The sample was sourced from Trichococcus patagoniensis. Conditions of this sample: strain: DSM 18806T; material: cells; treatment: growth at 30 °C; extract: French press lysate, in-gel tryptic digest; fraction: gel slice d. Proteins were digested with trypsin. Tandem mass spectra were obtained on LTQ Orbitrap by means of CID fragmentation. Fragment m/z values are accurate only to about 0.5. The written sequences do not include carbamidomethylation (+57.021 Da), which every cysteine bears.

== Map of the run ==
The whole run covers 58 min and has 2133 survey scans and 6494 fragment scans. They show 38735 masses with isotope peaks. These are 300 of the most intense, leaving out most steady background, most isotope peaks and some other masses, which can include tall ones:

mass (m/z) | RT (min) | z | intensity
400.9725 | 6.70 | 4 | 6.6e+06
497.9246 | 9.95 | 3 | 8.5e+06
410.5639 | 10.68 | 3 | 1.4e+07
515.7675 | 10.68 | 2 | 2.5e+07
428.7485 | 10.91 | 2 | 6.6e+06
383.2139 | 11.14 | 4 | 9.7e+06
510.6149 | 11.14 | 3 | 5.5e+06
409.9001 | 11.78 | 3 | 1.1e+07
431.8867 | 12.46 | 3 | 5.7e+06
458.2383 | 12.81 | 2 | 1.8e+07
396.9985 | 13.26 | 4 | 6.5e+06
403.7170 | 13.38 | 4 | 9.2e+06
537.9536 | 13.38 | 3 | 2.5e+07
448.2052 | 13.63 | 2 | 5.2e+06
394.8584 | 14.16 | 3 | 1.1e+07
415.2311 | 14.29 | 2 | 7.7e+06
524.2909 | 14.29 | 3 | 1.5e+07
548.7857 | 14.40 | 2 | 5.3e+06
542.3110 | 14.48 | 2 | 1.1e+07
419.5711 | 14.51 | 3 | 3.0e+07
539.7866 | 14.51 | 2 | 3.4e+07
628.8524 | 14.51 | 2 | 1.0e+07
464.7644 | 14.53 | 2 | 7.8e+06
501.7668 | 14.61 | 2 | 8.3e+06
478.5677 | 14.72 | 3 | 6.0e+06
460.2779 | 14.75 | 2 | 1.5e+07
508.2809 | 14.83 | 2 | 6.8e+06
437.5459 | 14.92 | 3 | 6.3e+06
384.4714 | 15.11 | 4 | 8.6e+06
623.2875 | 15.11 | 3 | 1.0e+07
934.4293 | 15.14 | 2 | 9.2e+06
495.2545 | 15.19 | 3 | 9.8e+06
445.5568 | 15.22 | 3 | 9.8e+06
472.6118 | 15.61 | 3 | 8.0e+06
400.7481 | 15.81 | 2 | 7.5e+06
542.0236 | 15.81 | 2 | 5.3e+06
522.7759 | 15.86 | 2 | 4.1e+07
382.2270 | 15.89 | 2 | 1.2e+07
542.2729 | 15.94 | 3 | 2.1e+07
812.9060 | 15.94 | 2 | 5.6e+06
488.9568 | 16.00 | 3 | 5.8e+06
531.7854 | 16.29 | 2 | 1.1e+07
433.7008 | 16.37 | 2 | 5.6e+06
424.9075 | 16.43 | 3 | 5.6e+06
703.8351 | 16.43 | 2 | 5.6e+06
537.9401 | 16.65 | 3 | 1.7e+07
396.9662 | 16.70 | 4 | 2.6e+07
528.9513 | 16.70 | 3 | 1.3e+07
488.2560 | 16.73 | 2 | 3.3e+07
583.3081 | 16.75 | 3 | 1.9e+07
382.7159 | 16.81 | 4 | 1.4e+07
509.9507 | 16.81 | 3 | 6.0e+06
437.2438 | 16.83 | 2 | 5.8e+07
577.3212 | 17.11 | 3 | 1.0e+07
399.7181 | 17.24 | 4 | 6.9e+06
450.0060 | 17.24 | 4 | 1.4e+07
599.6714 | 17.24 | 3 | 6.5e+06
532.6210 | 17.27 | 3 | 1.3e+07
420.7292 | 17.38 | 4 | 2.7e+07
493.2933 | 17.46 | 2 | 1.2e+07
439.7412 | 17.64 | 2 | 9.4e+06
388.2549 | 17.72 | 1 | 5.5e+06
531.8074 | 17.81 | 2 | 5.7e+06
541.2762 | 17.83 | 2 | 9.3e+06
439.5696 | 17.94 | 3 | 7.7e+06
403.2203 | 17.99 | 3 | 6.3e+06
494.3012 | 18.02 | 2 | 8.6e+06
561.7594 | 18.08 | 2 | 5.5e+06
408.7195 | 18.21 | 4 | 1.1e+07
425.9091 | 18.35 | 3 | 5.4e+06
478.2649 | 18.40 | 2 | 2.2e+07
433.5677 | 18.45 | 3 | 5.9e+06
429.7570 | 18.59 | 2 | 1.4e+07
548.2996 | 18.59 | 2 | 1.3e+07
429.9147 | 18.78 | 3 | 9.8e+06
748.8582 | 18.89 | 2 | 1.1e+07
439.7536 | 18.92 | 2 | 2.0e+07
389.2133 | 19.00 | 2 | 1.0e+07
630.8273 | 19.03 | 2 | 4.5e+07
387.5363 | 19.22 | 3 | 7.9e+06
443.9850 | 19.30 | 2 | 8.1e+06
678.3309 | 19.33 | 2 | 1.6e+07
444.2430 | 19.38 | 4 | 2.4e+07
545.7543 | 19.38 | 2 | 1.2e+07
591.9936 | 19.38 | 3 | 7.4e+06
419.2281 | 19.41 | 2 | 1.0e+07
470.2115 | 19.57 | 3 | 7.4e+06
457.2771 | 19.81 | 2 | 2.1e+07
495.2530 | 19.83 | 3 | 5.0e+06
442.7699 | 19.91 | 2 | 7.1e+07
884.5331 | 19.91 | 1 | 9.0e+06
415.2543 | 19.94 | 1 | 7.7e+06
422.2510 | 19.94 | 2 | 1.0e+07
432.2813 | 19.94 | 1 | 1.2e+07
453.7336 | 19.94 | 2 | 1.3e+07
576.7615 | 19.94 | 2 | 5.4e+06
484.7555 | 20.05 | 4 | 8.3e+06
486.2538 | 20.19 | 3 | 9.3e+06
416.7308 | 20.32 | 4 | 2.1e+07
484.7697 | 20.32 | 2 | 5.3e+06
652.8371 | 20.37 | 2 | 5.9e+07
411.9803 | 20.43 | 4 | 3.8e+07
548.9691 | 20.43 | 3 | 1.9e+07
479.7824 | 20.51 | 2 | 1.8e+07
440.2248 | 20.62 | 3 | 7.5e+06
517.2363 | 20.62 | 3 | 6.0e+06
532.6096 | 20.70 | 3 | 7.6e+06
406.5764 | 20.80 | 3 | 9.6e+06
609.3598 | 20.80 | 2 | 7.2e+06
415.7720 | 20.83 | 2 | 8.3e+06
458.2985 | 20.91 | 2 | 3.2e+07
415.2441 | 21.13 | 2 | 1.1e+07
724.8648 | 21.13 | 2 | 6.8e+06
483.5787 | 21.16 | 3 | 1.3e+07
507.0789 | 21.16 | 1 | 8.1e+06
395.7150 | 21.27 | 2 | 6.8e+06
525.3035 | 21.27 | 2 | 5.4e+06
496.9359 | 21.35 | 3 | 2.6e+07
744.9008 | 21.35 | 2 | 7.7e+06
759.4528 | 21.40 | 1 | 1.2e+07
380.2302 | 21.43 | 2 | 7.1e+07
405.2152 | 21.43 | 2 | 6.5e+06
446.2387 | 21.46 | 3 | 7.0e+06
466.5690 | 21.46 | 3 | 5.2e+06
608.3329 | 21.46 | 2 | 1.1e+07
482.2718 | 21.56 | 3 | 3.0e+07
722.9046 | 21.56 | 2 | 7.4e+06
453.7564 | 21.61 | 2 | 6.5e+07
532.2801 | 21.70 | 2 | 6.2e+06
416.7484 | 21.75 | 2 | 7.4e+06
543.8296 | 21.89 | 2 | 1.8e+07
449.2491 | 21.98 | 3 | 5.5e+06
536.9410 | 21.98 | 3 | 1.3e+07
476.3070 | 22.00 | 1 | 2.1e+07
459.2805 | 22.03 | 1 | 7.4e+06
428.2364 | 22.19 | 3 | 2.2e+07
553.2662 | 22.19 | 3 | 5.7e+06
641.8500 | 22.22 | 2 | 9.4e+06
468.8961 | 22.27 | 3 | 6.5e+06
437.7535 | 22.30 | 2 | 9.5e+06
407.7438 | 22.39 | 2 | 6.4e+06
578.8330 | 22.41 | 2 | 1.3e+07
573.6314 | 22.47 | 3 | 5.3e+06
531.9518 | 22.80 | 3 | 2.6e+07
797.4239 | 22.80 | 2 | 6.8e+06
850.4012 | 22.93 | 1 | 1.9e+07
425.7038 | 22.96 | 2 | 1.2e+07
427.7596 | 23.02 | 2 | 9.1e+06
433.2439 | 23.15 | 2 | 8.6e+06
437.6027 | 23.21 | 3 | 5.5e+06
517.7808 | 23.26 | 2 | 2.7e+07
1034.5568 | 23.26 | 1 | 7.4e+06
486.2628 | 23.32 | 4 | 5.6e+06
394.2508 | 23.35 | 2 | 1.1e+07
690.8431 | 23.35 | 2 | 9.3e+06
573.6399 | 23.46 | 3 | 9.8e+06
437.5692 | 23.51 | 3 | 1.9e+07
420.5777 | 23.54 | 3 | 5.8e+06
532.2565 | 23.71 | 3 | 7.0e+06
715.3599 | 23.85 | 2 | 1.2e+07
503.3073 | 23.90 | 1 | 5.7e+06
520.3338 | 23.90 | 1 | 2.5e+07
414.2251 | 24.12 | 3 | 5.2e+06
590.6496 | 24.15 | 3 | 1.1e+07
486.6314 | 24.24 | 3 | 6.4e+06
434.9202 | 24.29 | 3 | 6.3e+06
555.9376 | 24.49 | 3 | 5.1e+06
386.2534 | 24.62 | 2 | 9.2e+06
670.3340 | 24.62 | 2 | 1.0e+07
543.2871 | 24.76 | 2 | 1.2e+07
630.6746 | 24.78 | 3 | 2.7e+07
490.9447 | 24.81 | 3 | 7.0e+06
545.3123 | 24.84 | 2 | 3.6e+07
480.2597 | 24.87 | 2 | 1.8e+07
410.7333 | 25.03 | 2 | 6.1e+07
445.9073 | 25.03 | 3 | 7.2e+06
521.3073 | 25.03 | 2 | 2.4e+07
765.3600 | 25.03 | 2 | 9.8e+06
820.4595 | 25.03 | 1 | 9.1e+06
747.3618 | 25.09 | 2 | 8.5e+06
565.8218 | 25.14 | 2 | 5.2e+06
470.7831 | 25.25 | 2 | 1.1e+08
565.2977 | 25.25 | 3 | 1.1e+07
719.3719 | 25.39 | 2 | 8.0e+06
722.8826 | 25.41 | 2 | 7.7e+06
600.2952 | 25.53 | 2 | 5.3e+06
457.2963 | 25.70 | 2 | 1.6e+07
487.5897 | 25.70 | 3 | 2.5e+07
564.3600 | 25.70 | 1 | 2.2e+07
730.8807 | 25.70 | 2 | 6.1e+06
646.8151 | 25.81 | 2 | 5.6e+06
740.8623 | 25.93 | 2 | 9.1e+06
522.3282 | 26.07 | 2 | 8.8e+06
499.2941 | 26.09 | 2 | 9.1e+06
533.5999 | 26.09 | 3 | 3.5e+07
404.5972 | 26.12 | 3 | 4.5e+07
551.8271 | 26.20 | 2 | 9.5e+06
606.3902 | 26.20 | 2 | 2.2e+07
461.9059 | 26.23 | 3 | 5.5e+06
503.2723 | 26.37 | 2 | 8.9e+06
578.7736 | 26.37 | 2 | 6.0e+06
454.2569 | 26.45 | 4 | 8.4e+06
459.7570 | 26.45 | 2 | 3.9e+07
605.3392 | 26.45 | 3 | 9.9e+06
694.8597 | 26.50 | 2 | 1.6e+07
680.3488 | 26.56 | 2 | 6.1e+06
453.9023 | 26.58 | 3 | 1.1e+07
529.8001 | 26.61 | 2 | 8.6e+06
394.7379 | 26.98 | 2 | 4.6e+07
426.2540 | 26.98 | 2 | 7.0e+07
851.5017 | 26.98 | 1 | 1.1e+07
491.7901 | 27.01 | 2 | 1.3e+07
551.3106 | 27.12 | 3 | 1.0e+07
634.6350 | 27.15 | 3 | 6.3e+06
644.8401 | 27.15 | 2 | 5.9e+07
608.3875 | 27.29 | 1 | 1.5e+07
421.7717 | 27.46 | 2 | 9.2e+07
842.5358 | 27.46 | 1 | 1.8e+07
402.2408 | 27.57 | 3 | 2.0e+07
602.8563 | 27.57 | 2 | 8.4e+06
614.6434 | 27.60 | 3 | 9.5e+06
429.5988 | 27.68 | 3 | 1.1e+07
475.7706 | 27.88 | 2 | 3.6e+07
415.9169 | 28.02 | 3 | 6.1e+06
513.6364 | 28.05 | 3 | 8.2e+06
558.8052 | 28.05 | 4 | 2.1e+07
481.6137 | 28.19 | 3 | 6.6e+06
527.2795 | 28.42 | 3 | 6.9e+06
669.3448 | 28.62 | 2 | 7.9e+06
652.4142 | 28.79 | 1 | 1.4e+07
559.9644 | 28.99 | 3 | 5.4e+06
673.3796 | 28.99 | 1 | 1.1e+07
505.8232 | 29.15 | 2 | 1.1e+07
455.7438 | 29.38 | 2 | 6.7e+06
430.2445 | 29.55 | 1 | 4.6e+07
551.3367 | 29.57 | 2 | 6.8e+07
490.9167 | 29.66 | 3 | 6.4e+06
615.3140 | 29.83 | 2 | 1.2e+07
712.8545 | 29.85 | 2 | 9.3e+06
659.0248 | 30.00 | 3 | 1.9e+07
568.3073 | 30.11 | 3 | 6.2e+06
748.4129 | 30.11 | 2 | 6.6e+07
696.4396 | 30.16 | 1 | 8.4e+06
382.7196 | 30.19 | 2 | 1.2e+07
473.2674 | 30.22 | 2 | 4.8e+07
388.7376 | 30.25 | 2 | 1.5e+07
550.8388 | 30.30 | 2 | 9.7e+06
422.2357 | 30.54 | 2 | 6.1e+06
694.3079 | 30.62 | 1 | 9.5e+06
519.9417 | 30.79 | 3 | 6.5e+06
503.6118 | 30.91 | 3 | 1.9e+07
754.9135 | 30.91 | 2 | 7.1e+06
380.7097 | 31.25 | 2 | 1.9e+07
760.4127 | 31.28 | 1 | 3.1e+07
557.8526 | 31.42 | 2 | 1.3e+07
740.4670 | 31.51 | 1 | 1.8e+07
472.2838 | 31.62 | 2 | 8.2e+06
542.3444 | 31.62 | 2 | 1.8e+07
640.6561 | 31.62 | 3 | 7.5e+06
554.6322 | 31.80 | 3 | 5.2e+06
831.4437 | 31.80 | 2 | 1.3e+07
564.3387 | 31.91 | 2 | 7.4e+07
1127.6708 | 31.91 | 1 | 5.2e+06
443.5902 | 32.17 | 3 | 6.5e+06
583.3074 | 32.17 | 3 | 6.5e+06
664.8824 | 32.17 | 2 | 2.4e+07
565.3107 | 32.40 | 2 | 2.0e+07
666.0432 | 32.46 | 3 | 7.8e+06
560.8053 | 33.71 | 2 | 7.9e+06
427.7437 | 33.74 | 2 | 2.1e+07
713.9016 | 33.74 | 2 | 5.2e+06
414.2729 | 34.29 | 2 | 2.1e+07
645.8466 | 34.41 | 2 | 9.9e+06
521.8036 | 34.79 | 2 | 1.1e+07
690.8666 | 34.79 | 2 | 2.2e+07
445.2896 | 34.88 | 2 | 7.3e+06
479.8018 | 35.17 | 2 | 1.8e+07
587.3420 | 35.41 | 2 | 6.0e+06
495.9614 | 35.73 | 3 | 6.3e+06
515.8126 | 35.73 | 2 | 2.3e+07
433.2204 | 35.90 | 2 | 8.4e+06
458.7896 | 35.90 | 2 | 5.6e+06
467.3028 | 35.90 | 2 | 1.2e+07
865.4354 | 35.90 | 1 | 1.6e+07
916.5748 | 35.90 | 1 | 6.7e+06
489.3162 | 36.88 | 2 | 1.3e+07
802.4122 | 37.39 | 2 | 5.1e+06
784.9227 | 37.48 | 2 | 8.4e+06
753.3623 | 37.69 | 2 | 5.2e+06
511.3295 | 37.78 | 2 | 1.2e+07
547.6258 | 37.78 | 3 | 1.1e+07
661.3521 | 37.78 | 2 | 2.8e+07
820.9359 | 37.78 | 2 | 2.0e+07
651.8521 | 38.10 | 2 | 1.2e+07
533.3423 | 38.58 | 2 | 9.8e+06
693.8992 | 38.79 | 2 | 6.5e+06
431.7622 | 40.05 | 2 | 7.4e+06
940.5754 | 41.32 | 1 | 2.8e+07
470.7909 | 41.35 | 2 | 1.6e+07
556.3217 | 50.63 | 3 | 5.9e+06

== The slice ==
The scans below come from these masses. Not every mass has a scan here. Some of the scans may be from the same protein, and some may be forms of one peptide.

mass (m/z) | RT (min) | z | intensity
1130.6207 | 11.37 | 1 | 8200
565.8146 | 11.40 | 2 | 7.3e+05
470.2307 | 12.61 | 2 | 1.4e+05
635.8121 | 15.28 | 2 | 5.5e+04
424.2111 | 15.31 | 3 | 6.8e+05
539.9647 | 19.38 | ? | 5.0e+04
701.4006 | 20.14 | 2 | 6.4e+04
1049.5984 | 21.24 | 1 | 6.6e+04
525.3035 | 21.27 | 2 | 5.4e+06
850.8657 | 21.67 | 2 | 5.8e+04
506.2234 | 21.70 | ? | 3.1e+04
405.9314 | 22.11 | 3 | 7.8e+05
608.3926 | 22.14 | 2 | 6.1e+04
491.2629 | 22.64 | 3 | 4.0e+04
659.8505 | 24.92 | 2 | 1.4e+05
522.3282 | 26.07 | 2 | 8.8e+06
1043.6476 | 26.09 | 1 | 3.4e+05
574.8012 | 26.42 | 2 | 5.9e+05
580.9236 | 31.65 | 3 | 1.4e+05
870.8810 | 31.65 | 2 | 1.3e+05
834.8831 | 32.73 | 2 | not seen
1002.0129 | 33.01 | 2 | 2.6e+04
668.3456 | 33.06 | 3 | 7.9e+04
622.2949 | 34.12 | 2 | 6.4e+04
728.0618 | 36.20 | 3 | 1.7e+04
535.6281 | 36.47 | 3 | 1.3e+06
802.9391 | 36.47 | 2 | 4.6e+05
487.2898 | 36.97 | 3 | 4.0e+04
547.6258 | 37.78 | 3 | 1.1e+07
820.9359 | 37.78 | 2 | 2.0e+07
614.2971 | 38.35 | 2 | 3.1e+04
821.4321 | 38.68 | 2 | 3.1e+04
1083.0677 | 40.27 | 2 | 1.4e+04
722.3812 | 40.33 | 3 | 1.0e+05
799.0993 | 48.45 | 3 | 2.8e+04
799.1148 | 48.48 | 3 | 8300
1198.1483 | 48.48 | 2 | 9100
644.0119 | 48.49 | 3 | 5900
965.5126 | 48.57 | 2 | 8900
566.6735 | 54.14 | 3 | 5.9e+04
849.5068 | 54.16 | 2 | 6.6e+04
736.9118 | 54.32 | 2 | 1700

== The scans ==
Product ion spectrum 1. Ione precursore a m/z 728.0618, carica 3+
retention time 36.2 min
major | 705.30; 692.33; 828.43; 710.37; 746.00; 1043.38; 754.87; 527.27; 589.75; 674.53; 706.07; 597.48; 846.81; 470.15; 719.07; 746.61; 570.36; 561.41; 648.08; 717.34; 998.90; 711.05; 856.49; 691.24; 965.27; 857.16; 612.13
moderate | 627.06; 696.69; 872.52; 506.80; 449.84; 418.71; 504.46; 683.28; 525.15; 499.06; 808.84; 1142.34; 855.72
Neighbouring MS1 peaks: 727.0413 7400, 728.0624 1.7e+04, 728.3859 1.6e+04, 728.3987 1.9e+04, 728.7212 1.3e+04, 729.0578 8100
Top candidate: QGSIRSPQWVGGGVVFGPTPR
Match probability: 0.90
Source protein: Large ribosomal subunit protein uL4 (rplD, A0A2T5IP90)
Fragment matches:
| m/z | ion |
|---|---|
| 470.15 | y4 |
| 525.15 | b5-NH3 |
| 527.27 | y5 |
| 570.36 | b10(2+) |
| 627.06 | b12(2+) |
| 674.53 | y6 |
| 696.69 | b14-H2O(2+) or b14-NH3(2+) |
| 705.30 | b14(2+) |
| 754.87 | b15(2+) |
| 828.43 | b16(2+) |
| 857.16 | b17(2+) |
| 872.52 | y8 |
| 998.90 | y19(2+) |
| 1043.38 | y11 |
| 1142.34 | y12 |

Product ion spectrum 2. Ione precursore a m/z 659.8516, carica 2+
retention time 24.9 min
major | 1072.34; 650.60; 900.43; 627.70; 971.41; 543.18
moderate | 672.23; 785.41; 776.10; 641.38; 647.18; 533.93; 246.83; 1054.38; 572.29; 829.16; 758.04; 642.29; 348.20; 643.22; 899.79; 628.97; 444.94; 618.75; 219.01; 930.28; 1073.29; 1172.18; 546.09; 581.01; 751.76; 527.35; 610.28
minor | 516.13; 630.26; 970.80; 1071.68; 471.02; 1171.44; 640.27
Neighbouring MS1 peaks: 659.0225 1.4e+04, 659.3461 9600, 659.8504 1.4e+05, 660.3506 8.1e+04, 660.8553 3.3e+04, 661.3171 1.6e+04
Top candidate: M[Oxidation]VTADLEPVTVK
Match probability: 0.99
Source protein: Phosphinothricin acetyltransferase (C8U37_11944, A0A2T5IDV4)
Fragment matches:
| m/z | ion |
|---|---|
| 219.01 | a2 |
| 246.83 | b2 |
| 348.20 | b3 |
| 516.13 | b5-H2O |
| 533.93 | b5 |
| 543.18 | y5 |
| 628.97 | b6-H2O |
| 647.18 | b6 |
| 650.60 | precursor-H2O(2+) |
| 672.23 | y6 |
| 758.04 | b7-H2O |
| 776.10 | b7 |
| 785.41 | y7 |
| 900.43 | y8 |
| 971.41 | y9 |
| 1054.38 | y10-H2O |
| 1072.34 | y10 |
| 1171.44 | y11 |

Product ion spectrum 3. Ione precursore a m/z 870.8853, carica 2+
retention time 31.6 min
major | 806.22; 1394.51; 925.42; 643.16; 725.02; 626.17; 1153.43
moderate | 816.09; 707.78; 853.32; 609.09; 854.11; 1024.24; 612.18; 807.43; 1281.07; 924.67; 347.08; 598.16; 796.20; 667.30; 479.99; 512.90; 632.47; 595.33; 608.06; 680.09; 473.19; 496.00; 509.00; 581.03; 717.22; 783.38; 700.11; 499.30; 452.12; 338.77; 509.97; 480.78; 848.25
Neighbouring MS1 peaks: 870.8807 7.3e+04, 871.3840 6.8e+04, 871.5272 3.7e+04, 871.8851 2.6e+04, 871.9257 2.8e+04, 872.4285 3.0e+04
Top candidate: WCIQEVEENNYEK
Match probability: 0.99
Source protein: Mini-ribonuclease 3 (mrnC, A0A2T5IJH7)
Fragment matches:
| m/z | ion |
|---|---|
| 347.08 | b2 |
| 512.90 | y8(2+) |
| 667.30 | y5 |
| 700.11 | b5-NH3 |
| 717.22 | b5 |
| 796.20 | y6 |
| 816.09 | b6 |
| 925.42 | y7 |
| 1024.24 | y8 |
| 1153.43 | y9 |
| 1394.51 | y11 |

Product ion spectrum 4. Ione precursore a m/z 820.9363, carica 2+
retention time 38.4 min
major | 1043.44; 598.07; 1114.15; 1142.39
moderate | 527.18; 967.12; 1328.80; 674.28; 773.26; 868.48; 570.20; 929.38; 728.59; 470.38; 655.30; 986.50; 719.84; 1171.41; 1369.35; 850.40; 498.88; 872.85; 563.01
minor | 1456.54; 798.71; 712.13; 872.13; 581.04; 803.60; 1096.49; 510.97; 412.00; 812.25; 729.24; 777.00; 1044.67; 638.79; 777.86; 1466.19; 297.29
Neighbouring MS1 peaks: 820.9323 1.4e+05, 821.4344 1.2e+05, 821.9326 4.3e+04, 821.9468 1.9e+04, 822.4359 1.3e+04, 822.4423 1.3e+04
Relative to scan 1, this peptide measures about 541.31 Da lighter. Recurring here: that scan's y4, y5, y6, y11 and y12. Moved by the same mass, divided by the ion's charge: that scan's y19(2+) to 728.59 (y14(2+) here).
Top candidate: SPQWVGGGVVFGPTPR
Match probability: 0.99
Source protein: Large ribosomal subunit protein uL4 (rplD, A0A2T5IP90)
Fragment matches:
| m/z | ion |
|---|---|
| 470.38 | y4 |
| 498.88 | b4 |
| 527.18 | y5 |
| 570.20 | a5 |
| 581.04 | b5-NH3 |
| 598.07 | b5 |
| 655.30 | b6 |
| 674.28 | y6 |
| 712.13 | b7 |
| 719.84 | y14-H2O(2+) |
| 728.59 | y14(2+) |
| 773.26 | y7 |
| 850.40 | b9-H2O |
| 868.48 | b9 |
| 929.38 | y9 |
| 967.12 | b10 |
| 986.50 | y10 |
| 1043.44 | y11 |
| 1096.49 | b11-H2O |
| 1114.15 | b11 |
| 1142.39 | y12 |
| 1171.41 | b12 |
| 1328.80 | y13 |
| 1369.35 | b14 |
| 1456.54 | y14 |

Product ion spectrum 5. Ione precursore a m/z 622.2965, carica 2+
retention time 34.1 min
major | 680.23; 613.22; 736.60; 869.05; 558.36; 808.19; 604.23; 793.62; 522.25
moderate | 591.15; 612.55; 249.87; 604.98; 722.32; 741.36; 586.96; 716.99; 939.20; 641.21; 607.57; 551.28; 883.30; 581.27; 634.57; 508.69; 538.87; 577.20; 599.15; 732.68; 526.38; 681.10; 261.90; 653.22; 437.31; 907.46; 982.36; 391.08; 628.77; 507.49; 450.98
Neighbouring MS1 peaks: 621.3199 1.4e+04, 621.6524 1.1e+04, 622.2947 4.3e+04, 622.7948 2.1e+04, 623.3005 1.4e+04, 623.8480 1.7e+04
Top candidate: GAVM[Oxidation]FMTDLSR
Match probability: 0.99
Source protein: Hypoxanthine phosphoribosyltransferase (C8U37_10339, A0A2T5IP94)
Fragment matches:
| m/z | ion |
|---|---|
| 261.90 | y2 |
| 508.69 | y8(2+) |
| 522.25 | b5 |
| 558.36 | y9(2+) |
| 591.15 | y5 |
| 613.22 | precursor-H2O(2+) |
| 653.22 | b6 |
| 722.32 | y6 |
| 869.05 | y7 or b8 |
| 982.36 | b9 |

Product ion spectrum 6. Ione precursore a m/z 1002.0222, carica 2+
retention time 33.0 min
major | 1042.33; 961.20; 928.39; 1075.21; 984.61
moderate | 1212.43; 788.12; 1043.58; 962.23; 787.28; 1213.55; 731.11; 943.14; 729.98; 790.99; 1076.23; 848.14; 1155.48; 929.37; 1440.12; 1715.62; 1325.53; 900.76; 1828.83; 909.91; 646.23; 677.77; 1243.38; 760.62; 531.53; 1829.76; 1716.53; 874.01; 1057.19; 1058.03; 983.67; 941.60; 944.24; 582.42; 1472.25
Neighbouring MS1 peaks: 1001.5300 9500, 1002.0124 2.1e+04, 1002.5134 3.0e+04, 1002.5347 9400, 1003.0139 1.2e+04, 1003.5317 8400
Top candidate: AIYQSDLGINPANDGSVIR
Match probability: 0.99
Source protein: Ribosome-recycling factor (frr, A0A2T5IKA4)
Fragment matches:
| m/z | ion |
|---|---|
| 646.23 | y6 |
| 790.99 | b7 |
| 848.14 | b8 |
| 900.76 | y17-H2O(2+) |
| 909.91 | y17(2+) |
| 928.39 | y9 |
| 929.37 | y9 M+1 |
| 943.14 | b9-H2O |
| 961.20 | b9 |
| 962.23 | b9 M+1 |
| 1042.33 | y10 |
| 1057.19 | b10-H2O |
| 1075.21 | b10 |
| 1076.23 | b10 M+1 |
| 1155.48 | y11 |
| 1212.43 | y12 |
| 1213.55 | y12 M+1 |
| 1243.38 | b12 |
| 1325.53 | y13 |
| 1715.62 | b17 |
| 1716.53 | b17 M+1 |
| 1828.83 | b18 |
| 1829.76 | b18 M+1 |

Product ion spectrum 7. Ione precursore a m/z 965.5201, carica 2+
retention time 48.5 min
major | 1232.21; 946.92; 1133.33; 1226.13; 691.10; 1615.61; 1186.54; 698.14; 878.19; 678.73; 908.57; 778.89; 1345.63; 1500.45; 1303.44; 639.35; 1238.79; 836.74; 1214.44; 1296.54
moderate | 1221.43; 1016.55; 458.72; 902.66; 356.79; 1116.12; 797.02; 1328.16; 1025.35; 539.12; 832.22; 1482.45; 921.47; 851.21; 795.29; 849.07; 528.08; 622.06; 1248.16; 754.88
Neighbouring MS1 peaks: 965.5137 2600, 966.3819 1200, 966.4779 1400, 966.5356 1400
Top candidate: VAEGDLIVVETLNFDAPK
Match probability: 0.90
Source protein: Large ribosomal subunit protein uL4 (rplD, A0A2T5IP90)
Fragment matches:
| m/z | ion |
|---|---|
| 356.79 | b4 |
| 691.10 | y6 |
| 698.14 | b7 |
| 797.02 | b8 |
| 878.19 | b9-H2O |
| 1025.35 | b10 |
| 1133.33 | y10 |
| 1221.43 | b12-H2O |
| 1232.21 | y11 |
| 1345.63 | y12 |
| 1482.45 | b14-H2O |
| 1500.45 | b14 |
| 1615.61 | b15 |

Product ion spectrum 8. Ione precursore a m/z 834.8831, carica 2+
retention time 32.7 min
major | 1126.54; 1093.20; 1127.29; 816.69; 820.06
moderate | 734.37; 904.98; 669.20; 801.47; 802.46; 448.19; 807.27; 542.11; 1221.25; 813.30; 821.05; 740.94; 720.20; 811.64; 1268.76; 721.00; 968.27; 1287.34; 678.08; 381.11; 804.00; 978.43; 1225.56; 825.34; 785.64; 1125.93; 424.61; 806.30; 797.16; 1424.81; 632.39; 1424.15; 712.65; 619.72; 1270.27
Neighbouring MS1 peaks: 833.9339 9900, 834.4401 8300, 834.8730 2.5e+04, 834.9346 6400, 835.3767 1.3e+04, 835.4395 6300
Top candidate: LMSMIDDCAAISGER
Match probability: 0.90
Source protein: Acyl-CoA hydrolase (C8U37_1295, A0A2T5I952)
Fragment matches:
| m/z | ion |
|---|---|
| 448.19 | y4 |
| 669.20 | y12(2+) |
| 712.65 | y13(2+) |
| 806.30 | b7 |
| 978.43 | y9 |
| 1093.20 | y10 |
| 1221.25 | b11 |

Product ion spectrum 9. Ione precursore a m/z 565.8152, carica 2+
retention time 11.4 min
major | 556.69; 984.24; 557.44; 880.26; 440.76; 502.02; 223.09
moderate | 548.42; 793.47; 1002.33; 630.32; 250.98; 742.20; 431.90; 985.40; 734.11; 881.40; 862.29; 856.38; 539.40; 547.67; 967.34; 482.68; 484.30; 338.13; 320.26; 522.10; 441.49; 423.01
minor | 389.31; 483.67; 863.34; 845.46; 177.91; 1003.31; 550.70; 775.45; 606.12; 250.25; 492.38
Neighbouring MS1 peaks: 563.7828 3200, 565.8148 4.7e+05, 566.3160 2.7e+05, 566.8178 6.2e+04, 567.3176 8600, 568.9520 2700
Top candidate: SYSYKLNKK
Match probability: 0.99
Source protein: Large ribosomal subunit protein uL4 (rplD, A0A2T5IP90)
Fragment matches:
| m/z | ion |
|---|---|
| 223.09 | a2 |
| 250.98 | b2 |
| 320.26 | b3-H2O |
| 338.13 | b3 |
| 389.31 | y3 |
| 431.90 | y7-H2O(2+) |
| 440.76 | y7(2+) |
| 502.02 | y4 |
| 522.10 | y8(2+) |
| 556.69 | precursor-H2O(2+) |
| 630.32 | y5 |
| 742.20 | b6 |
| 775.45 | y6-H2O |
| 793.47 | y6 |
| 856.38 | b7 |
| 862.29 | y7-H2O |
| 880.26 | y7 |
| 881.40 | y7 M+1 |
| 967.34 | b8-NH3 |
| 984.24 | b8 |
| 985.40 | b8 M+1 |

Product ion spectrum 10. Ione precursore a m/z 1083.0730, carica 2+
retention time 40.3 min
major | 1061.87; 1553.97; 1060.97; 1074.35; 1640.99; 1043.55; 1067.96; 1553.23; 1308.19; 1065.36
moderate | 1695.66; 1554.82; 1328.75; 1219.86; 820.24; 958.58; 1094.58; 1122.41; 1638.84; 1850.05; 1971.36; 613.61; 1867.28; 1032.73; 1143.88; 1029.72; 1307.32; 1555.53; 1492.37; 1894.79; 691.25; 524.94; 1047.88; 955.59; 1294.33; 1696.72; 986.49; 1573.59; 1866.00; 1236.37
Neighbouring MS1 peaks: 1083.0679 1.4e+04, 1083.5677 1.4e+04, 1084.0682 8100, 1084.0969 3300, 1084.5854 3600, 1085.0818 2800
Compared with scan 4, this peptide measures about 524.27 Da heavier. The peaks in common include that scan's y10, y11 and y13. Moved by the same mass: that scan's b5 to 1122.41 (b10 here), b7 to 1236.37 (b12 here), b11 to 1638.84 (b16 here), b12 to 1695.66 (b17 here).
Top candidate: [Gln->pyro-Glu]-QGSIRSPQWVGGGVVFGPTPR
Match probability: 0.90
Source protein: Large ribosomal subunit protein uL4 (rplD, A0A2T5IP90)
Fragment matches:
| m/z | ion |
|---|---|
| 691.25 | b7-H2O |
| 820.24 | b8-NH3 or b16(2+) |
| 955.59 | y18(2+) |
| 986.49 | y10 |
| 1043.55 | y11 |
| 1074.35 | precursor-H2O(2+) |
| 1094.58 | a10 |
| 1122.41 | b10 |
| 1236.37 | b12 |
| 1328.75 | y13 |
| 1553.97 | y15 |
| 1554.82 | y15 M+1 |
| 1638.84 | b16 |
| 1640.99 | y16 |
| 1695.66 | b17 |
| 1696.72 | b17 M+1 |
| 1866.00 | a19 |

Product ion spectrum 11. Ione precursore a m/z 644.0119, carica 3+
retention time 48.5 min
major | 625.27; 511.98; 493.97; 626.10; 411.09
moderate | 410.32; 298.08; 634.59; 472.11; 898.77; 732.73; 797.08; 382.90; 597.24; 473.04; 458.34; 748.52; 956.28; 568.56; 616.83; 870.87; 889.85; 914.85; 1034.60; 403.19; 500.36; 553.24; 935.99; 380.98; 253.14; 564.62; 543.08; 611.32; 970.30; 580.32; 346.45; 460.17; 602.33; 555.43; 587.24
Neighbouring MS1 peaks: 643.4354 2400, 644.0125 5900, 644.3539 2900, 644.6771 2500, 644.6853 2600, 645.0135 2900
Top candidate: VAEGDLIVVETLNFDAPK
Match probability: 0.90
Source protein: Large ribosomal subunit protein uL4 (rplD, A0A2T5IP90)
Fragment matches:
| m/z | ion |
|---|---|
| 298.08 | y3-NH3 |
| 346.45 | y6(2+) |
| 472.11 | b5 |
| 611.32 | b12-H2O(2+) |
| 616.83 | y11(2+) |
| 1034.60 | y9 |

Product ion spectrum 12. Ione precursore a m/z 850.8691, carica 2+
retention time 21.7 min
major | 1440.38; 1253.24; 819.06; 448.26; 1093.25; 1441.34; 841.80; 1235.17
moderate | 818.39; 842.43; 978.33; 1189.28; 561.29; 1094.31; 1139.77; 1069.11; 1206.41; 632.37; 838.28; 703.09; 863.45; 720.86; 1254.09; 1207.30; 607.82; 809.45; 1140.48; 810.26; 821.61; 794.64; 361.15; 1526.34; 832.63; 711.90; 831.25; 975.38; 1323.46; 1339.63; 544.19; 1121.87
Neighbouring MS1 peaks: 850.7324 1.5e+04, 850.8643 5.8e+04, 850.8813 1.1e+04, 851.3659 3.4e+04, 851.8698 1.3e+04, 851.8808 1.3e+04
Relative to scan 8, the neutral mass is about 31.97 Da heavier. The peaks in common include that scan's y4, y9 and y10. Moved by the same mass: scan 8's b7 to 838.28, b11 to 1253.24.
Top candidate: LM[Oxidation]SM[Oxidation]IDDCAAISGER
Match probability: 0.99
Source protein: Acyl-CoA hydrolase (C8U37_1295, A0A2T5I952)
Fragment matches:
| m/z | ion |
|---|---|
| 361.15 | y3 |
| 448.26 | y4 |
| 544.19 | y5-NH3 |
| 561.29 | y5 |
| 632.37 | y6 |
| 703.09 | y7 |
| 711.90 | y13-H2O(2+) |
| 720.86 | y13(2+) |
| 838.28 | b7 |
| 841.80 | precursor-H2O(2+) |
| 863.45 | y8 |
| 978.33 | y9 |
| 1069.11 | b9 |
| 1093.25 | y10 |
| 1094.31 | y10 M+1 |
| 1140.48 | b10 |
| 1206.41 | y11 |
| 1207.30 | y11 M+1 |
| 1253.24 | b11 |
| 1254.09 | b11 M+1 |
| 1440.38 | y13 |
| 1441.34 | y13 M+1 |
| 1526.34 | b14 |

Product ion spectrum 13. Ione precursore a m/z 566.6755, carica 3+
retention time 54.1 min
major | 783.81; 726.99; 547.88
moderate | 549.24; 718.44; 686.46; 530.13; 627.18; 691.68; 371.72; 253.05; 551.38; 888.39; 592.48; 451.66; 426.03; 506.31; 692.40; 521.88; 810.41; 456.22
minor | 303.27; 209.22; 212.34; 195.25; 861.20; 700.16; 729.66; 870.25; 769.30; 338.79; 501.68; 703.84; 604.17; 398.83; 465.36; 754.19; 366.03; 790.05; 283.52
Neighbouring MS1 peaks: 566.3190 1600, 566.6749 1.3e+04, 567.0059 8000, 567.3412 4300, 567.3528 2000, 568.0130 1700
Top candidate: LVLTQAALSKVEEALI
Match probability: 0.90
Source protein: Large ribosomal subunit protein uL4 (rplD, A0A2T5IP90)
Fragment matches:
| m/z | ion |
|---|---|
| 627.18 | b12(2+) or y12-H2O(2+) |
| 691.68 | b13(2+) |
| 718.44 | b14-H2O(2+) |
| 726.99 | b14(2+) |
| 783.81 | b15(2+) |
| 810.41 | b8 |
| 888.39 | y8 |

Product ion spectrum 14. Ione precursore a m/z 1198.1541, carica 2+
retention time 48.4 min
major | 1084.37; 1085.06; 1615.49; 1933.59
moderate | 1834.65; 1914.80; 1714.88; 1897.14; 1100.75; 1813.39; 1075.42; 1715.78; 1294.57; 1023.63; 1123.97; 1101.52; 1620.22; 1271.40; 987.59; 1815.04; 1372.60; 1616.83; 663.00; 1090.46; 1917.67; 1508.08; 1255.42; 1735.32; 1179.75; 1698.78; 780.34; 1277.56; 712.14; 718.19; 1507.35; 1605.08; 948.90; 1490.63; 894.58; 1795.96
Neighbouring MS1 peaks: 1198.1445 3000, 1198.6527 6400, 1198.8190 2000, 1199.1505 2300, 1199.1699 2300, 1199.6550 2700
Top candidate: NLPGVTVVNETGINVLDVVSNNK
Match probability: 0.99
Source protein: Large ribosomal subunit protein uL4 (rplD, A0A2T5IP90)
Fragment matches:
| m/z | ion |
|---|---|
| 780.34 | b8 |
| 894.58 | b9 |
| 948.90 | y18-H2O(2+) |
| 987.59 | y9 |
| 1023.63 | b10 |
| 1084.37 | y21(2+) |
| 1271.40 | y12 |
| 1277.56 | b13-NH3 |
| 1294.57 | b13 |
| 1372.60 | y13 |
| 1490.63 | b15-NH3 |
| 1615.49 | y15 |
| 1714.88 | y16 |
| 1715.78 | y16 M+1 |
| 1834.65 | b18 |
| 1914.80 | y18 |
| 1933.59 | b19 |

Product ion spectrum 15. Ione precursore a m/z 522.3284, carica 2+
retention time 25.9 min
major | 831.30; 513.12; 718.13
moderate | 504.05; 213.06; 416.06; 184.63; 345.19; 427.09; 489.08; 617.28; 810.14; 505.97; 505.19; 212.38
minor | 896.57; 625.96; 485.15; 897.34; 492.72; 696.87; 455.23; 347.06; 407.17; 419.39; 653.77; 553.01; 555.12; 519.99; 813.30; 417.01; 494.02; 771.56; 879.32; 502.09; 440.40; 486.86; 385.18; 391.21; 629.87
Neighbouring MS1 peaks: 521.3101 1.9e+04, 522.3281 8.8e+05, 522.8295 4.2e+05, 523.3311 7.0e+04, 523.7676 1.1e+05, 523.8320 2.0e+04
Top candidate: LVLTQAALSK
Match probability: 0.99
Source protein: Large ribosomal subunit protein uL4 (rplD, A0A2T5IP90)
Fragment matches:
| m/z | ion |
|---|---|
| 213.06 | b2 |
| 347.06 | y3 |
| 416.06 | y8(2+) |
| 427.09 | b4 |
| 489.08 | y5 |
| 513.12 | precursor-H2O(2+) |
| 555.12 | b5 |
| 617.28 | y6 |
| 718.13 | y7 |
| 810.14 | b8 |
| 813.30 | y8-H2O |
| 831.30 | y8 |
| 879.32 | b9-H2O |

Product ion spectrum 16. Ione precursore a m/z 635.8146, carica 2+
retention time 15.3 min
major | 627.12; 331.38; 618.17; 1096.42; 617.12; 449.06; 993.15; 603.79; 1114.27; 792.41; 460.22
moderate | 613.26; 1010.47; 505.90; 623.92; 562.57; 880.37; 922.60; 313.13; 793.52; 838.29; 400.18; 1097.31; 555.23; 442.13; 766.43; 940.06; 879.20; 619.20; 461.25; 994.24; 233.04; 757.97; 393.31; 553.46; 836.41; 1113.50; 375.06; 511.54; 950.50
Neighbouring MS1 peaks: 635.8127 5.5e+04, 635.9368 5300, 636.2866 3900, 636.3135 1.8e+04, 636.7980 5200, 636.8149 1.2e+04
Top candidate: FINSGYEERR
Match probability: 0.99
Source protein: Acyl-CoA hydrolase (C8U37_1295, A0A2T5I952)
Fragment matches:
| m/z | ion |
|---|---|
| 233.04 | a2 |
| 313.13 | y2-H2O |
| 331.38 | y2 |
| 375.06 | b3 |
| 449.06 | y7(2+) |
| 460.22 | y3 |
| 505.90 | y8(2+) |
| 562.57 | y9(2+) |
| 627.12 | precursor-H2O(2+) |
| 1010.47 | y8 |
| 1096.42 | b9 |
| 1097.31 | b9 M+1 |

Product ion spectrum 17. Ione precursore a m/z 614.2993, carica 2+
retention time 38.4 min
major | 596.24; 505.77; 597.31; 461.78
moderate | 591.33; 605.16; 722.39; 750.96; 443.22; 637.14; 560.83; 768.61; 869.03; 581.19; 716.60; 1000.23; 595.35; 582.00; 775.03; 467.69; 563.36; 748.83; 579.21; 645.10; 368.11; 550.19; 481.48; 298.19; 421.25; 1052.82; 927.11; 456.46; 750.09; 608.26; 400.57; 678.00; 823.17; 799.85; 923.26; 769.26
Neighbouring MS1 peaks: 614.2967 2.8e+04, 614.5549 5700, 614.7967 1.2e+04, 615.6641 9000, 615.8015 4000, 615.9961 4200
Relative to scan 5, the neutral mass is about 15.99 Da lighter. The peaks in common include that scan's y5 and y6. Shifted by that mass, divided by the ion's charge: scan 5's b6 to 637.14, y9(2+) to 550.19.
Top candidate: GAVMFMTDLSR
Match probability: 0.99
Source protein: Hypoxanthine phosphoribosyltransferase (C8U37_10339, A0A2T5IP94)
Fragment matches:
| m/z | ion |
|---|---|
| 550.19 | y9(2+) |
| 591.33 | y5 |
| 605.16 | precursor-H2O(2+) |
| 637.14 | b6 |
| 722.39 | y6 |
| 869.03 | y7 |
| 1000.23 | y8 |

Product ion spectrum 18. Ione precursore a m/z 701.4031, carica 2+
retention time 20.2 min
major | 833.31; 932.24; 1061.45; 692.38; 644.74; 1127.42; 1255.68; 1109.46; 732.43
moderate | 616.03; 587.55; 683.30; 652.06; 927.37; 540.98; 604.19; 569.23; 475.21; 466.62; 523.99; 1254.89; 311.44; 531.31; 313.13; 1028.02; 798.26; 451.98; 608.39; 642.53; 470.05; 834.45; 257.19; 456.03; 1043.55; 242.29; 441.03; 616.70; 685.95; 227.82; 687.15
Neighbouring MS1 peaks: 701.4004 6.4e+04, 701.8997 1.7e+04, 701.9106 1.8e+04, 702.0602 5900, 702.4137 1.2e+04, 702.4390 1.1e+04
Top candidate: LGGLEVTKETVQK
Match probability: 0.99
Source protein: Uncharacterized protein YehS (DUF1456 family) (C8U37_12716, A0A2T5I9Z4)
Fragment matches:
| m/z | ion |
|---|---|
| 313.13 | a4 |
| 451.98 | b5-H2O |
| 466.62 | y8(2+) |
| 470.05 | b5 |
| 475.21 | y4 |
| 531.31 | y9(2+) |
| 569.23 | b6 |
| 604.19 | y5 |
| 616.70 | y11(2+) |
| 644.74 | y12(2+) |
| 692.38 | precursor-H2O(2+) |
| 732.43 | y6 |
| 798.26 | b8 |
| 833.31 | y7 |
| 834.45 | y7 M+1 |
| 927.37 | b9 |
| 932.24 | y8 |
| 1043.55 | y9-H2O |
| 1061.45 | y9 |
| 1109.46 | b11-H2O |
| 1127.42 | b11 |
| 1255.68 | b12 |

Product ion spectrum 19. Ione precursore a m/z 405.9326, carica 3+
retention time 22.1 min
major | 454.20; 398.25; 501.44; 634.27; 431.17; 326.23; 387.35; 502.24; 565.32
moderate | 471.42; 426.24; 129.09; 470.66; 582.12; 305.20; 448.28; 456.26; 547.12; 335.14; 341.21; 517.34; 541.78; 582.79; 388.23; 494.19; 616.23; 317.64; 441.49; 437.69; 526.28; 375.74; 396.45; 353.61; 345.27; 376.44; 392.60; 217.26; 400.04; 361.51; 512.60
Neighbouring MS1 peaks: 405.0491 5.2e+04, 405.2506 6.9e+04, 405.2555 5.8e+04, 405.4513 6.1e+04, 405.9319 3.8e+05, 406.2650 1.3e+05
Top candidate: RLAIKSVLSTK
Match probability: 0.99
Source protein: Large ribosomal subunit protein uL4 (rplD, A0A2T5IP90)
Fragment matches:
| m/z | ion |
|---|---|
| 129.09 | a1 or y1-H2O |
| 317.64 | y6(2+) |
| 326.23 | b6-H2O(2+) |
| 335.14 | y3 |
| 341.21 | b3 |
| 400.04 | precursor-H2O(3+) |
| 441.49 | b8(2+) |
| 448.28 | y4 |
| 454.20 | b4 |
| 547.12 | y5 |
| 634.27 | y6 |

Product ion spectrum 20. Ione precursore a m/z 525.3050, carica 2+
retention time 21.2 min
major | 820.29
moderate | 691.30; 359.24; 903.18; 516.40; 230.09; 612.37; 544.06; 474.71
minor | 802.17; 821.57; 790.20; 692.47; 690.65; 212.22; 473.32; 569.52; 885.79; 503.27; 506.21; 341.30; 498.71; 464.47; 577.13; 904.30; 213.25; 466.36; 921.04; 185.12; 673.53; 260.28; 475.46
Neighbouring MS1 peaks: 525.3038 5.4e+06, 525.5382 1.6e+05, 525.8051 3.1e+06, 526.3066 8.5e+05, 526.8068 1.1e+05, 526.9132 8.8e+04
Top candidate: TKEFANVLK
Match probability: 0.99
Source protein: Large ribosomal subunit protein uL4 (rplD, A0A2T5IP90)
Fragment matches:
| m/z | ion |
|---|---|
| 212.22 | b2-H2O |
| 230.09 | b2 |
| 359.24 | y3 or b3 |
| 473.32 | y4 |
| 474.71 | y8(2+) |
| 506.21 | b4 |
| 516.40 | precursor-H2O(2+) |
| 691.30 | y6 or b6 |
| 790.20 | b7 |
| 802.17 | y7-H2O |
| 820.29 | y7 |
| 903.18 | b8 |
| 904.30 | b8 M+1 |

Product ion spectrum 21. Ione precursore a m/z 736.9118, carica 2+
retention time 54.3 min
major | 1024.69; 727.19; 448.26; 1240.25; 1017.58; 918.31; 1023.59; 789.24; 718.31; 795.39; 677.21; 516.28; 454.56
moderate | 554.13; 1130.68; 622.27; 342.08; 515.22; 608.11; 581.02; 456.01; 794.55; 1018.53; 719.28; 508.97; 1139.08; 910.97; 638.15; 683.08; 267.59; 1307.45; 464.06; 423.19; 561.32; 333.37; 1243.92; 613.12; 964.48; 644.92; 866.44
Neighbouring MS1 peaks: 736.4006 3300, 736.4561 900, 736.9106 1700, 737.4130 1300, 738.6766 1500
Top candidate: DLLIVEDIIDTGR with an M+1 precursor
Match probability: 0.99
Source protein: Hypoxanthine phosphoribosyltransferase (C8U37_10339, A0A2T5IP94)
Fragment matches:
| m/z | ion |
|---|---|
| 342.08 | b3 |
| 448.26 | y4 |
| 554.13 | b5 |
| 561.32 | y5 |
| 622.27 | y11(2+) |
| 683.08 | b6 |
| 727.19 | precursor-H2O(2+) |
| 789.24 | y7 |
| 918.31 | y8 |
| 1017.58 | y9 |
| 1018.53 | y9 M+1 |
| 1024.69 | b9 |
| 1130.68 | y10 |

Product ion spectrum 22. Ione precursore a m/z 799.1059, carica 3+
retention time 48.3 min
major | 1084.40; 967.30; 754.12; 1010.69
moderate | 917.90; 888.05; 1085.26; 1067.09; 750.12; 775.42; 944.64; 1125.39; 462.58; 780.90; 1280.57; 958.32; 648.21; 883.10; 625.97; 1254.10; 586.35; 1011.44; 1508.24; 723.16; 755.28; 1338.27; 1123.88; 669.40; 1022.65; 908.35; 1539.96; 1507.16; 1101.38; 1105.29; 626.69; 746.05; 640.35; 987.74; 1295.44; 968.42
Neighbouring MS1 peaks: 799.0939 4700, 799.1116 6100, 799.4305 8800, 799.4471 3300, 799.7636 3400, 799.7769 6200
Top candidate: NLPGVTVVNETGINVLDVVSNNK
Match probability: 0.90
Source protein: Large ribosomal subunit protein uL4 (rplD, A0A2T5IP90)
Fragment matches:
| m/z | ion |
|---|---|
| 462.58 | y4 |
| 648.21 | b13(2+) |
| 754.12 | b15(2+) |
| 775.42 | y7 |
| 780.90 | b8 |
| 958.32 | y18(2+) |
| 967.30 | b19(2+) |
| 987.74 | y9 |
| 1010.69 | b20(2+) |
| 1084.40 | y21(2+) |
| 1125.39 | b22(2+) |
| 1508.24 | b15 |

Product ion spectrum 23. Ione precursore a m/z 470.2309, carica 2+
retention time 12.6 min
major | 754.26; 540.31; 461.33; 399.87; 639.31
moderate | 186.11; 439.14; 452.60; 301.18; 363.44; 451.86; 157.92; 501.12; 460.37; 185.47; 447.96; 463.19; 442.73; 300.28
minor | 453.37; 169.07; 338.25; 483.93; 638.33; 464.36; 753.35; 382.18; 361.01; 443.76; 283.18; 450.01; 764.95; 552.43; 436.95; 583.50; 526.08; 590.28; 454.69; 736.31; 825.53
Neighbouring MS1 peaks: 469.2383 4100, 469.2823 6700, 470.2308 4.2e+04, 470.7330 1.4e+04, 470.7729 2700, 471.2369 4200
Top candidate: NADVTTYR
Match probability: 0.99
Source protein: Mini-ribonuclease 3 (mrnC, A0A2T5IJH7)
Fragment matches:
| m/z | ion |
|---|---|
| 157.92 | a2 or y1-NH3 |
| 169.07 | b2-NH3 |
| 186.11 | b2 |
| 283.18 | b3-H2O |
| 301.18 | b3 |
| 338.25 | y2 |
| 382.18 | b4-H2O |
| 399.87 | b4 |
| 439.14 | y3 |
| 461.33 | precursor-H2O(2+) |
| 501.12 | b5 |
| 540.31 | y4 |
| 639.31 | y5 |
| 736.31 | y6-H2O |
| 754.26 | y6 |
| 825.53 | y7 |

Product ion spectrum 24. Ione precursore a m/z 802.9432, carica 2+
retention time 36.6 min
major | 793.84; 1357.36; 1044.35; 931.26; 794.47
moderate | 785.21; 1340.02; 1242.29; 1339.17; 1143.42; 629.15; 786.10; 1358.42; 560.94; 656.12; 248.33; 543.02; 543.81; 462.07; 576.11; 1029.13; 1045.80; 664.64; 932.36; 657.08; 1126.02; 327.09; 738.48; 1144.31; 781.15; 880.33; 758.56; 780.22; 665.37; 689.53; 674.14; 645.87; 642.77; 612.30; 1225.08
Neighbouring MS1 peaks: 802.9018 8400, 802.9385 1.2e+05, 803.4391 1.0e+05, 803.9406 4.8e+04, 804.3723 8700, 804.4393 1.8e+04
Top candidate: EFANVLKNLNVDTK
Match probability: 0.99
Source protein: Large ribosomal subunit protein uL4 (rplD, A0A2T5IP90)
Fragment matches:
| m/z | ion |
|---|---|
| 462.07 | y4 or b4 |
| 543.02 | b5-H2O |
| 560.94 | b5 |
| 576.11 | y5 |
| 629.15 | y11(2+) |
| 656.12 | b6-H2O |
| 664.64 | y12(2+) |
| 674.14 | b6 |
| 738.48 | y13(2+) |
| 785.21 | b7-NH3 or y7-H2O |
| 793.84 | precursor-H2O(2+) |
| 931.26 | y8 |
| 932.36 | y8 M+1 |
| 1029.13 | b9 |
| 1044.35 | y9 |
| 1143.42 | y10 or b10 |
| 1242.29 | b11 |
| 1357.36 | b12 |
| 1358.42 | b12 M+1 |

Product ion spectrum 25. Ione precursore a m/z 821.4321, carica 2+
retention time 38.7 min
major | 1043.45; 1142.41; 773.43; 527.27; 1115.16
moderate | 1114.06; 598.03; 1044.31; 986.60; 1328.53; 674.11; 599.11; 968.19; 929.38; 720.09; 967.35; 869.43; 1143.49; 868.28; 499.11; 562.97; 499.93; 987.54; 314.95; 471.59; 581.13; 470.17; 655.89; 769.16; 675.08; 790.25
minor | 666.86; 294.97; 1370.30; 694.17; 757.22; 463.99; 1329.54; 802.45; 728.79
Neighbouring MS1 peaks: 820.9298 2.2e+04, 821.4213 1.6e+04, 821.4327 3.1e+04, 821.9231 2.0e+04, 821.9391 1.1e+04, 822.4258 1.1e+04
Top candidate: SPQWVGGGVVFGPTPR with an M+1 precursor
Match probability: 0.75
Other candidates: SPQ[Deamidated]WVGGGVVFGPTPR (confidence 0.10)
Source protein: Large ribosomal subunit protein uL4 (rplD, A0A2T5IP90)
Fragment matches (top candidate):
| m/z | ion |
|---|---|
| 294.97 | b3-H2O |
| 470.17 | y4 |
| 499.11 | b4 |
| 527.27 | y5 |
| 562.97 | y12-H2O(2+) |
| 581.13 | b5-NH3 |
| 598.03 | b5 |
| 655.89 | y13-H2O(2+) |
| 674.11 | y6 |
| 675.08 | y6 M+1 |
| 694.17 | b7-H2O |
| 728.79 | y14(2+) |
| 769.16 | b8 |
| 773.43 | y7 |
| 868.28 | b9 |
| 929.38 | y9 |
| 967.35 | b10 |
| 986.60 | y10 |
| 987.54 | y10 M+1 |
| 1043.45 | y11 |
| 1044.31 | y11 M+1 |
| 1142.41 | y12 |
| 1143.49 | y12 M+1 |
| 1328.53 | y13 |
| 1329.54 | y13 M+1 |

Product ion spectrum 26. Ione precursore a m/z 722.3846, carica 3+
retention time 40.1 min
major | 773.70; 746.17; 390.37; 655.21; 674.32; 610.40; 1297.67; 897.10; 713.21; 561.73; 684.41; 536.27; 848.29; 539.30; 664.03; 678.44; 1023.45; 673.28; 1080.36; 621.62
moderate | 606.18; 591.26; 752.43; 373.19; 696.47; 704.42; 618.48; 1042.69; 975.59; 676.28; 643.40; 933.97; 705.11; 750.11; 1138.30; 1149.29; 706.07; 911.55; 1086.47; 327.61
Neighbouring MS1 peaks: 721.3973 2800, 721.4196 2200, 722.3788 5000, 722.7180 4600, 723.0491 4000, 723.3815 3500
Compared with scan 1, this peptide measures about 17.03 Da lighter. The peaks in common include scan 1's y6. Shifted by that mass, divided by the ion's charge: that scan's b10(2+) to 561.73, b15(2+) to 746.17, b17(2+) to 848.29.
Top candidate: [Gln->pyro-Glu]-QGSIRSPQWVGGGVVFGPTPR
Match probability: 0.90
Source protein: Large ribosomal subunit protein uL4 (rplD, A0A2T5IP90)
Fragment matches:
| m/z | ion |
|---|---|
| 373.19 | y3 |
| 561.73 | b10(2+) |
| 674.32 | y6 |
| 746.17 | b15(2+) |
| 848.29 | b17(2+) |
| 897.10 | b18(2+) |
| 911.55 | y9-H2O |
| 1023.45 | b9 |

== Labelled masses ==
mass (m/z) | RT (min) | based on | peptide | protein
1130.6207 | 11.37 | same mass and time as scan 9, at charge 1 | SYSYKLNKK | rplD
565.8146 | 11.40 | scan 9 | SYSYKLNKK | rplD
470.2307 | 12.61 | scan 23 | NADVTTYR | mrnC
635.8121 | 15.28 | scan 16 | FINSGYEERR | Acyl-CoA hydrolase (A0A2T5I952)
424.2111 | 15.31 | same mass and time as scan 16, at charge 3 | FINSGYEERR | Acyl-CoA hydrolase (A0A2T5I952)
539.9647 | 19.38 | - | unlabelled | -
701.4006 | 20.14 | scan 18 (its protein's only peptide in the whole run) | LGGLEVTKETVQK | Uncharacterized protein YehS (DUF1456 family) (A0A2T5I9Z4) (rests on one peptide)
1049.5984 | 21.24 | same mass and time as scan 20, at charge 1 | TKEFANVLK | rplD
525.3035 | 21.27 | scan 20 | TKEFANVLK | rplD
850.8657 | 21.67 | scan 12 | LM[Oxidation]SM[Oxidation]IDDCAAISGER | Acyl-CoA hydrolase (A0A2T5I952)
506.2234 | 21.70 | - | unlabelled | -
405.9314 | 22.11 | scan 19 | RLAIKSVLSTK | rplD
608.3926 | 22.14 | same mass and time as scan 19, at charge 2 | RLAIKSVLSTK | rplD
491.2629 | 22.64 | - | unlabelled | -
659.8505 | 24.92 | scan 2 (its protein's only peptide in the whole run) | M[Oxidation]VTADLEPVTVK | Phosphinothricin acetyltransferase (A0A2T5IDV4) (rests on one peptide)
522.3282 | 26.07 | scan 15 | LVLTQAALSK | rplD
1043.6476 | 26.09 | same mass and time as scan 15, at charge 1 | LVLTQAALSK | rplD
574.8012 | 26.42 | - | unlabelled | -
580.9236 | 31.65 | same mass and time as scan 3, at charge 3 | WCIQEVEENNYEK | mrnC
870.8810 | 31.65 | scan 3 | WCIQEVEENNYEK | mrnC
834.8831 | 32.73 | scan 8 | LMSMIDDCAAISGER | Acyl-CoA hydrolase (A0A2T5I952)
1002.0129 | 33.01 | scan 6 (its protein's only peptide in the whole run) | AIYQSDLGINPANDGSVIR | frr (rests on one peptide)
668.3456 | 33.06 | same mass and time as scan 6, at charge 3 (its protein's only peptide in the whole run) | AIYQSDLGINPANDGSVIR | frr (rests on one peptide)
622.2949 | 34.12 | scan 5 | GAVM[Oxidation]FMTDLSR | Hypoxanthine phosphoribosyltransferase (A0A2T5IP94)
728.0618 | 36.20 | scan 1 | QGSIRSPQWVGGGVVFGPTPR | rplD
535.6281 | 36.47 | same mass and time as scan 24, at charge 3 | EFANVLKNLNVDTK | rplD
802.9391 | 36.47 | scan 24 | EFANVLKNLNVDTK | rplD
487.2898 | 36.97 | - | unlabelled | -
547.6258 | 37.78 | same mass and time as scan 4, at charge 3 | SPQWVGGGVVFGPTPR | rplD
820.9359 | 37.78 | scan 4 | SPQWVGGGVVFGPTPR | rplD
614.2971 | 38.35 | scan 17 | GAVMFMTDLSR | Hypoxanthine phosphoribosyltransferase (A0A2T5IP94)
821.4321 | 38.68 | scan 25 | SPQWVGGGVVFGPTPR with an M+1 precursor (uncertain) | rplD
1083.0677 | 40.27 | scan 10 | [Gln->pyro-Glu]-QGSIRSPQWVGGGVVFGPTPR | rplD
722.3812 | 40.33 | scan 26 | [Gln->pyro-Glu]-QGSIRSPQWVGGGVVFGPTPR | rplD
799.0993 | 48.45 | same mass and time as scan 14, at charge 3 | NLPGVTVVNETGINVLDVVSNNK | rplD
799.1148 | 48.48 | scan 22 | NLPGVTVVNETGINVLDVVSNNK | rplD
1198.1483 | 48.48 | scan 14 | NLPGVTVVNETGINVLDVVSNNK | rplD
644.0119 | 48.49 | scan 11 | VAEGDLIVVETLNFDAPK | rplD
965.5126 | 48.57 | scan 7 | VAEGDLIVVETLNFDAPK | rplD
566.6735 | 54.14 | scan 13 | LVLTQAALSKVEEALI | rplD
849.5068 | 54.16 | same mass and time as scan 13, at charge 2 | LVLTQAALSKVEEALI | rplD
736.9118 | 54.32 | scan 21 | DLLIVEDIIDTGR with an M+1 precursor | Hypoxanthine phosphoribosyltransferase (A0A2T5IP94)

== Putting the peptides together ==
- Scans 1, 4, 7, 9, 10, 11, 13, 14, 15, 19, 20, 22, 24, 25 and 26: 10 peptides of Large ribosomal subunit protein uL4 (rplD, A0A2T5IP90). These scans cover residues 75-104, 107-151 and 169-207 of its 207 residues.
- Scans 3 and 23: 2 peptides of Mini-ribonuclease 3 (mrnC, A0A2T5IJH7). These scans cover residues 90-97 and 124-136 of its 136 residues.
- Scans 5, 17 and 21: 2 peptides of Hypoxanthine phosphoribosyltransferase (C8U37_10339, A0A2T5IP94). These scans cover residues 44-54 and 94-106 of its 179 residues.
- Scans 8, 12 and 16: 2 peptides of Acyl-CoA hydrolase (C8U37_1295, A0A2T5I952). These scans cover residues 40-54 and 145-154 of its 179 residues.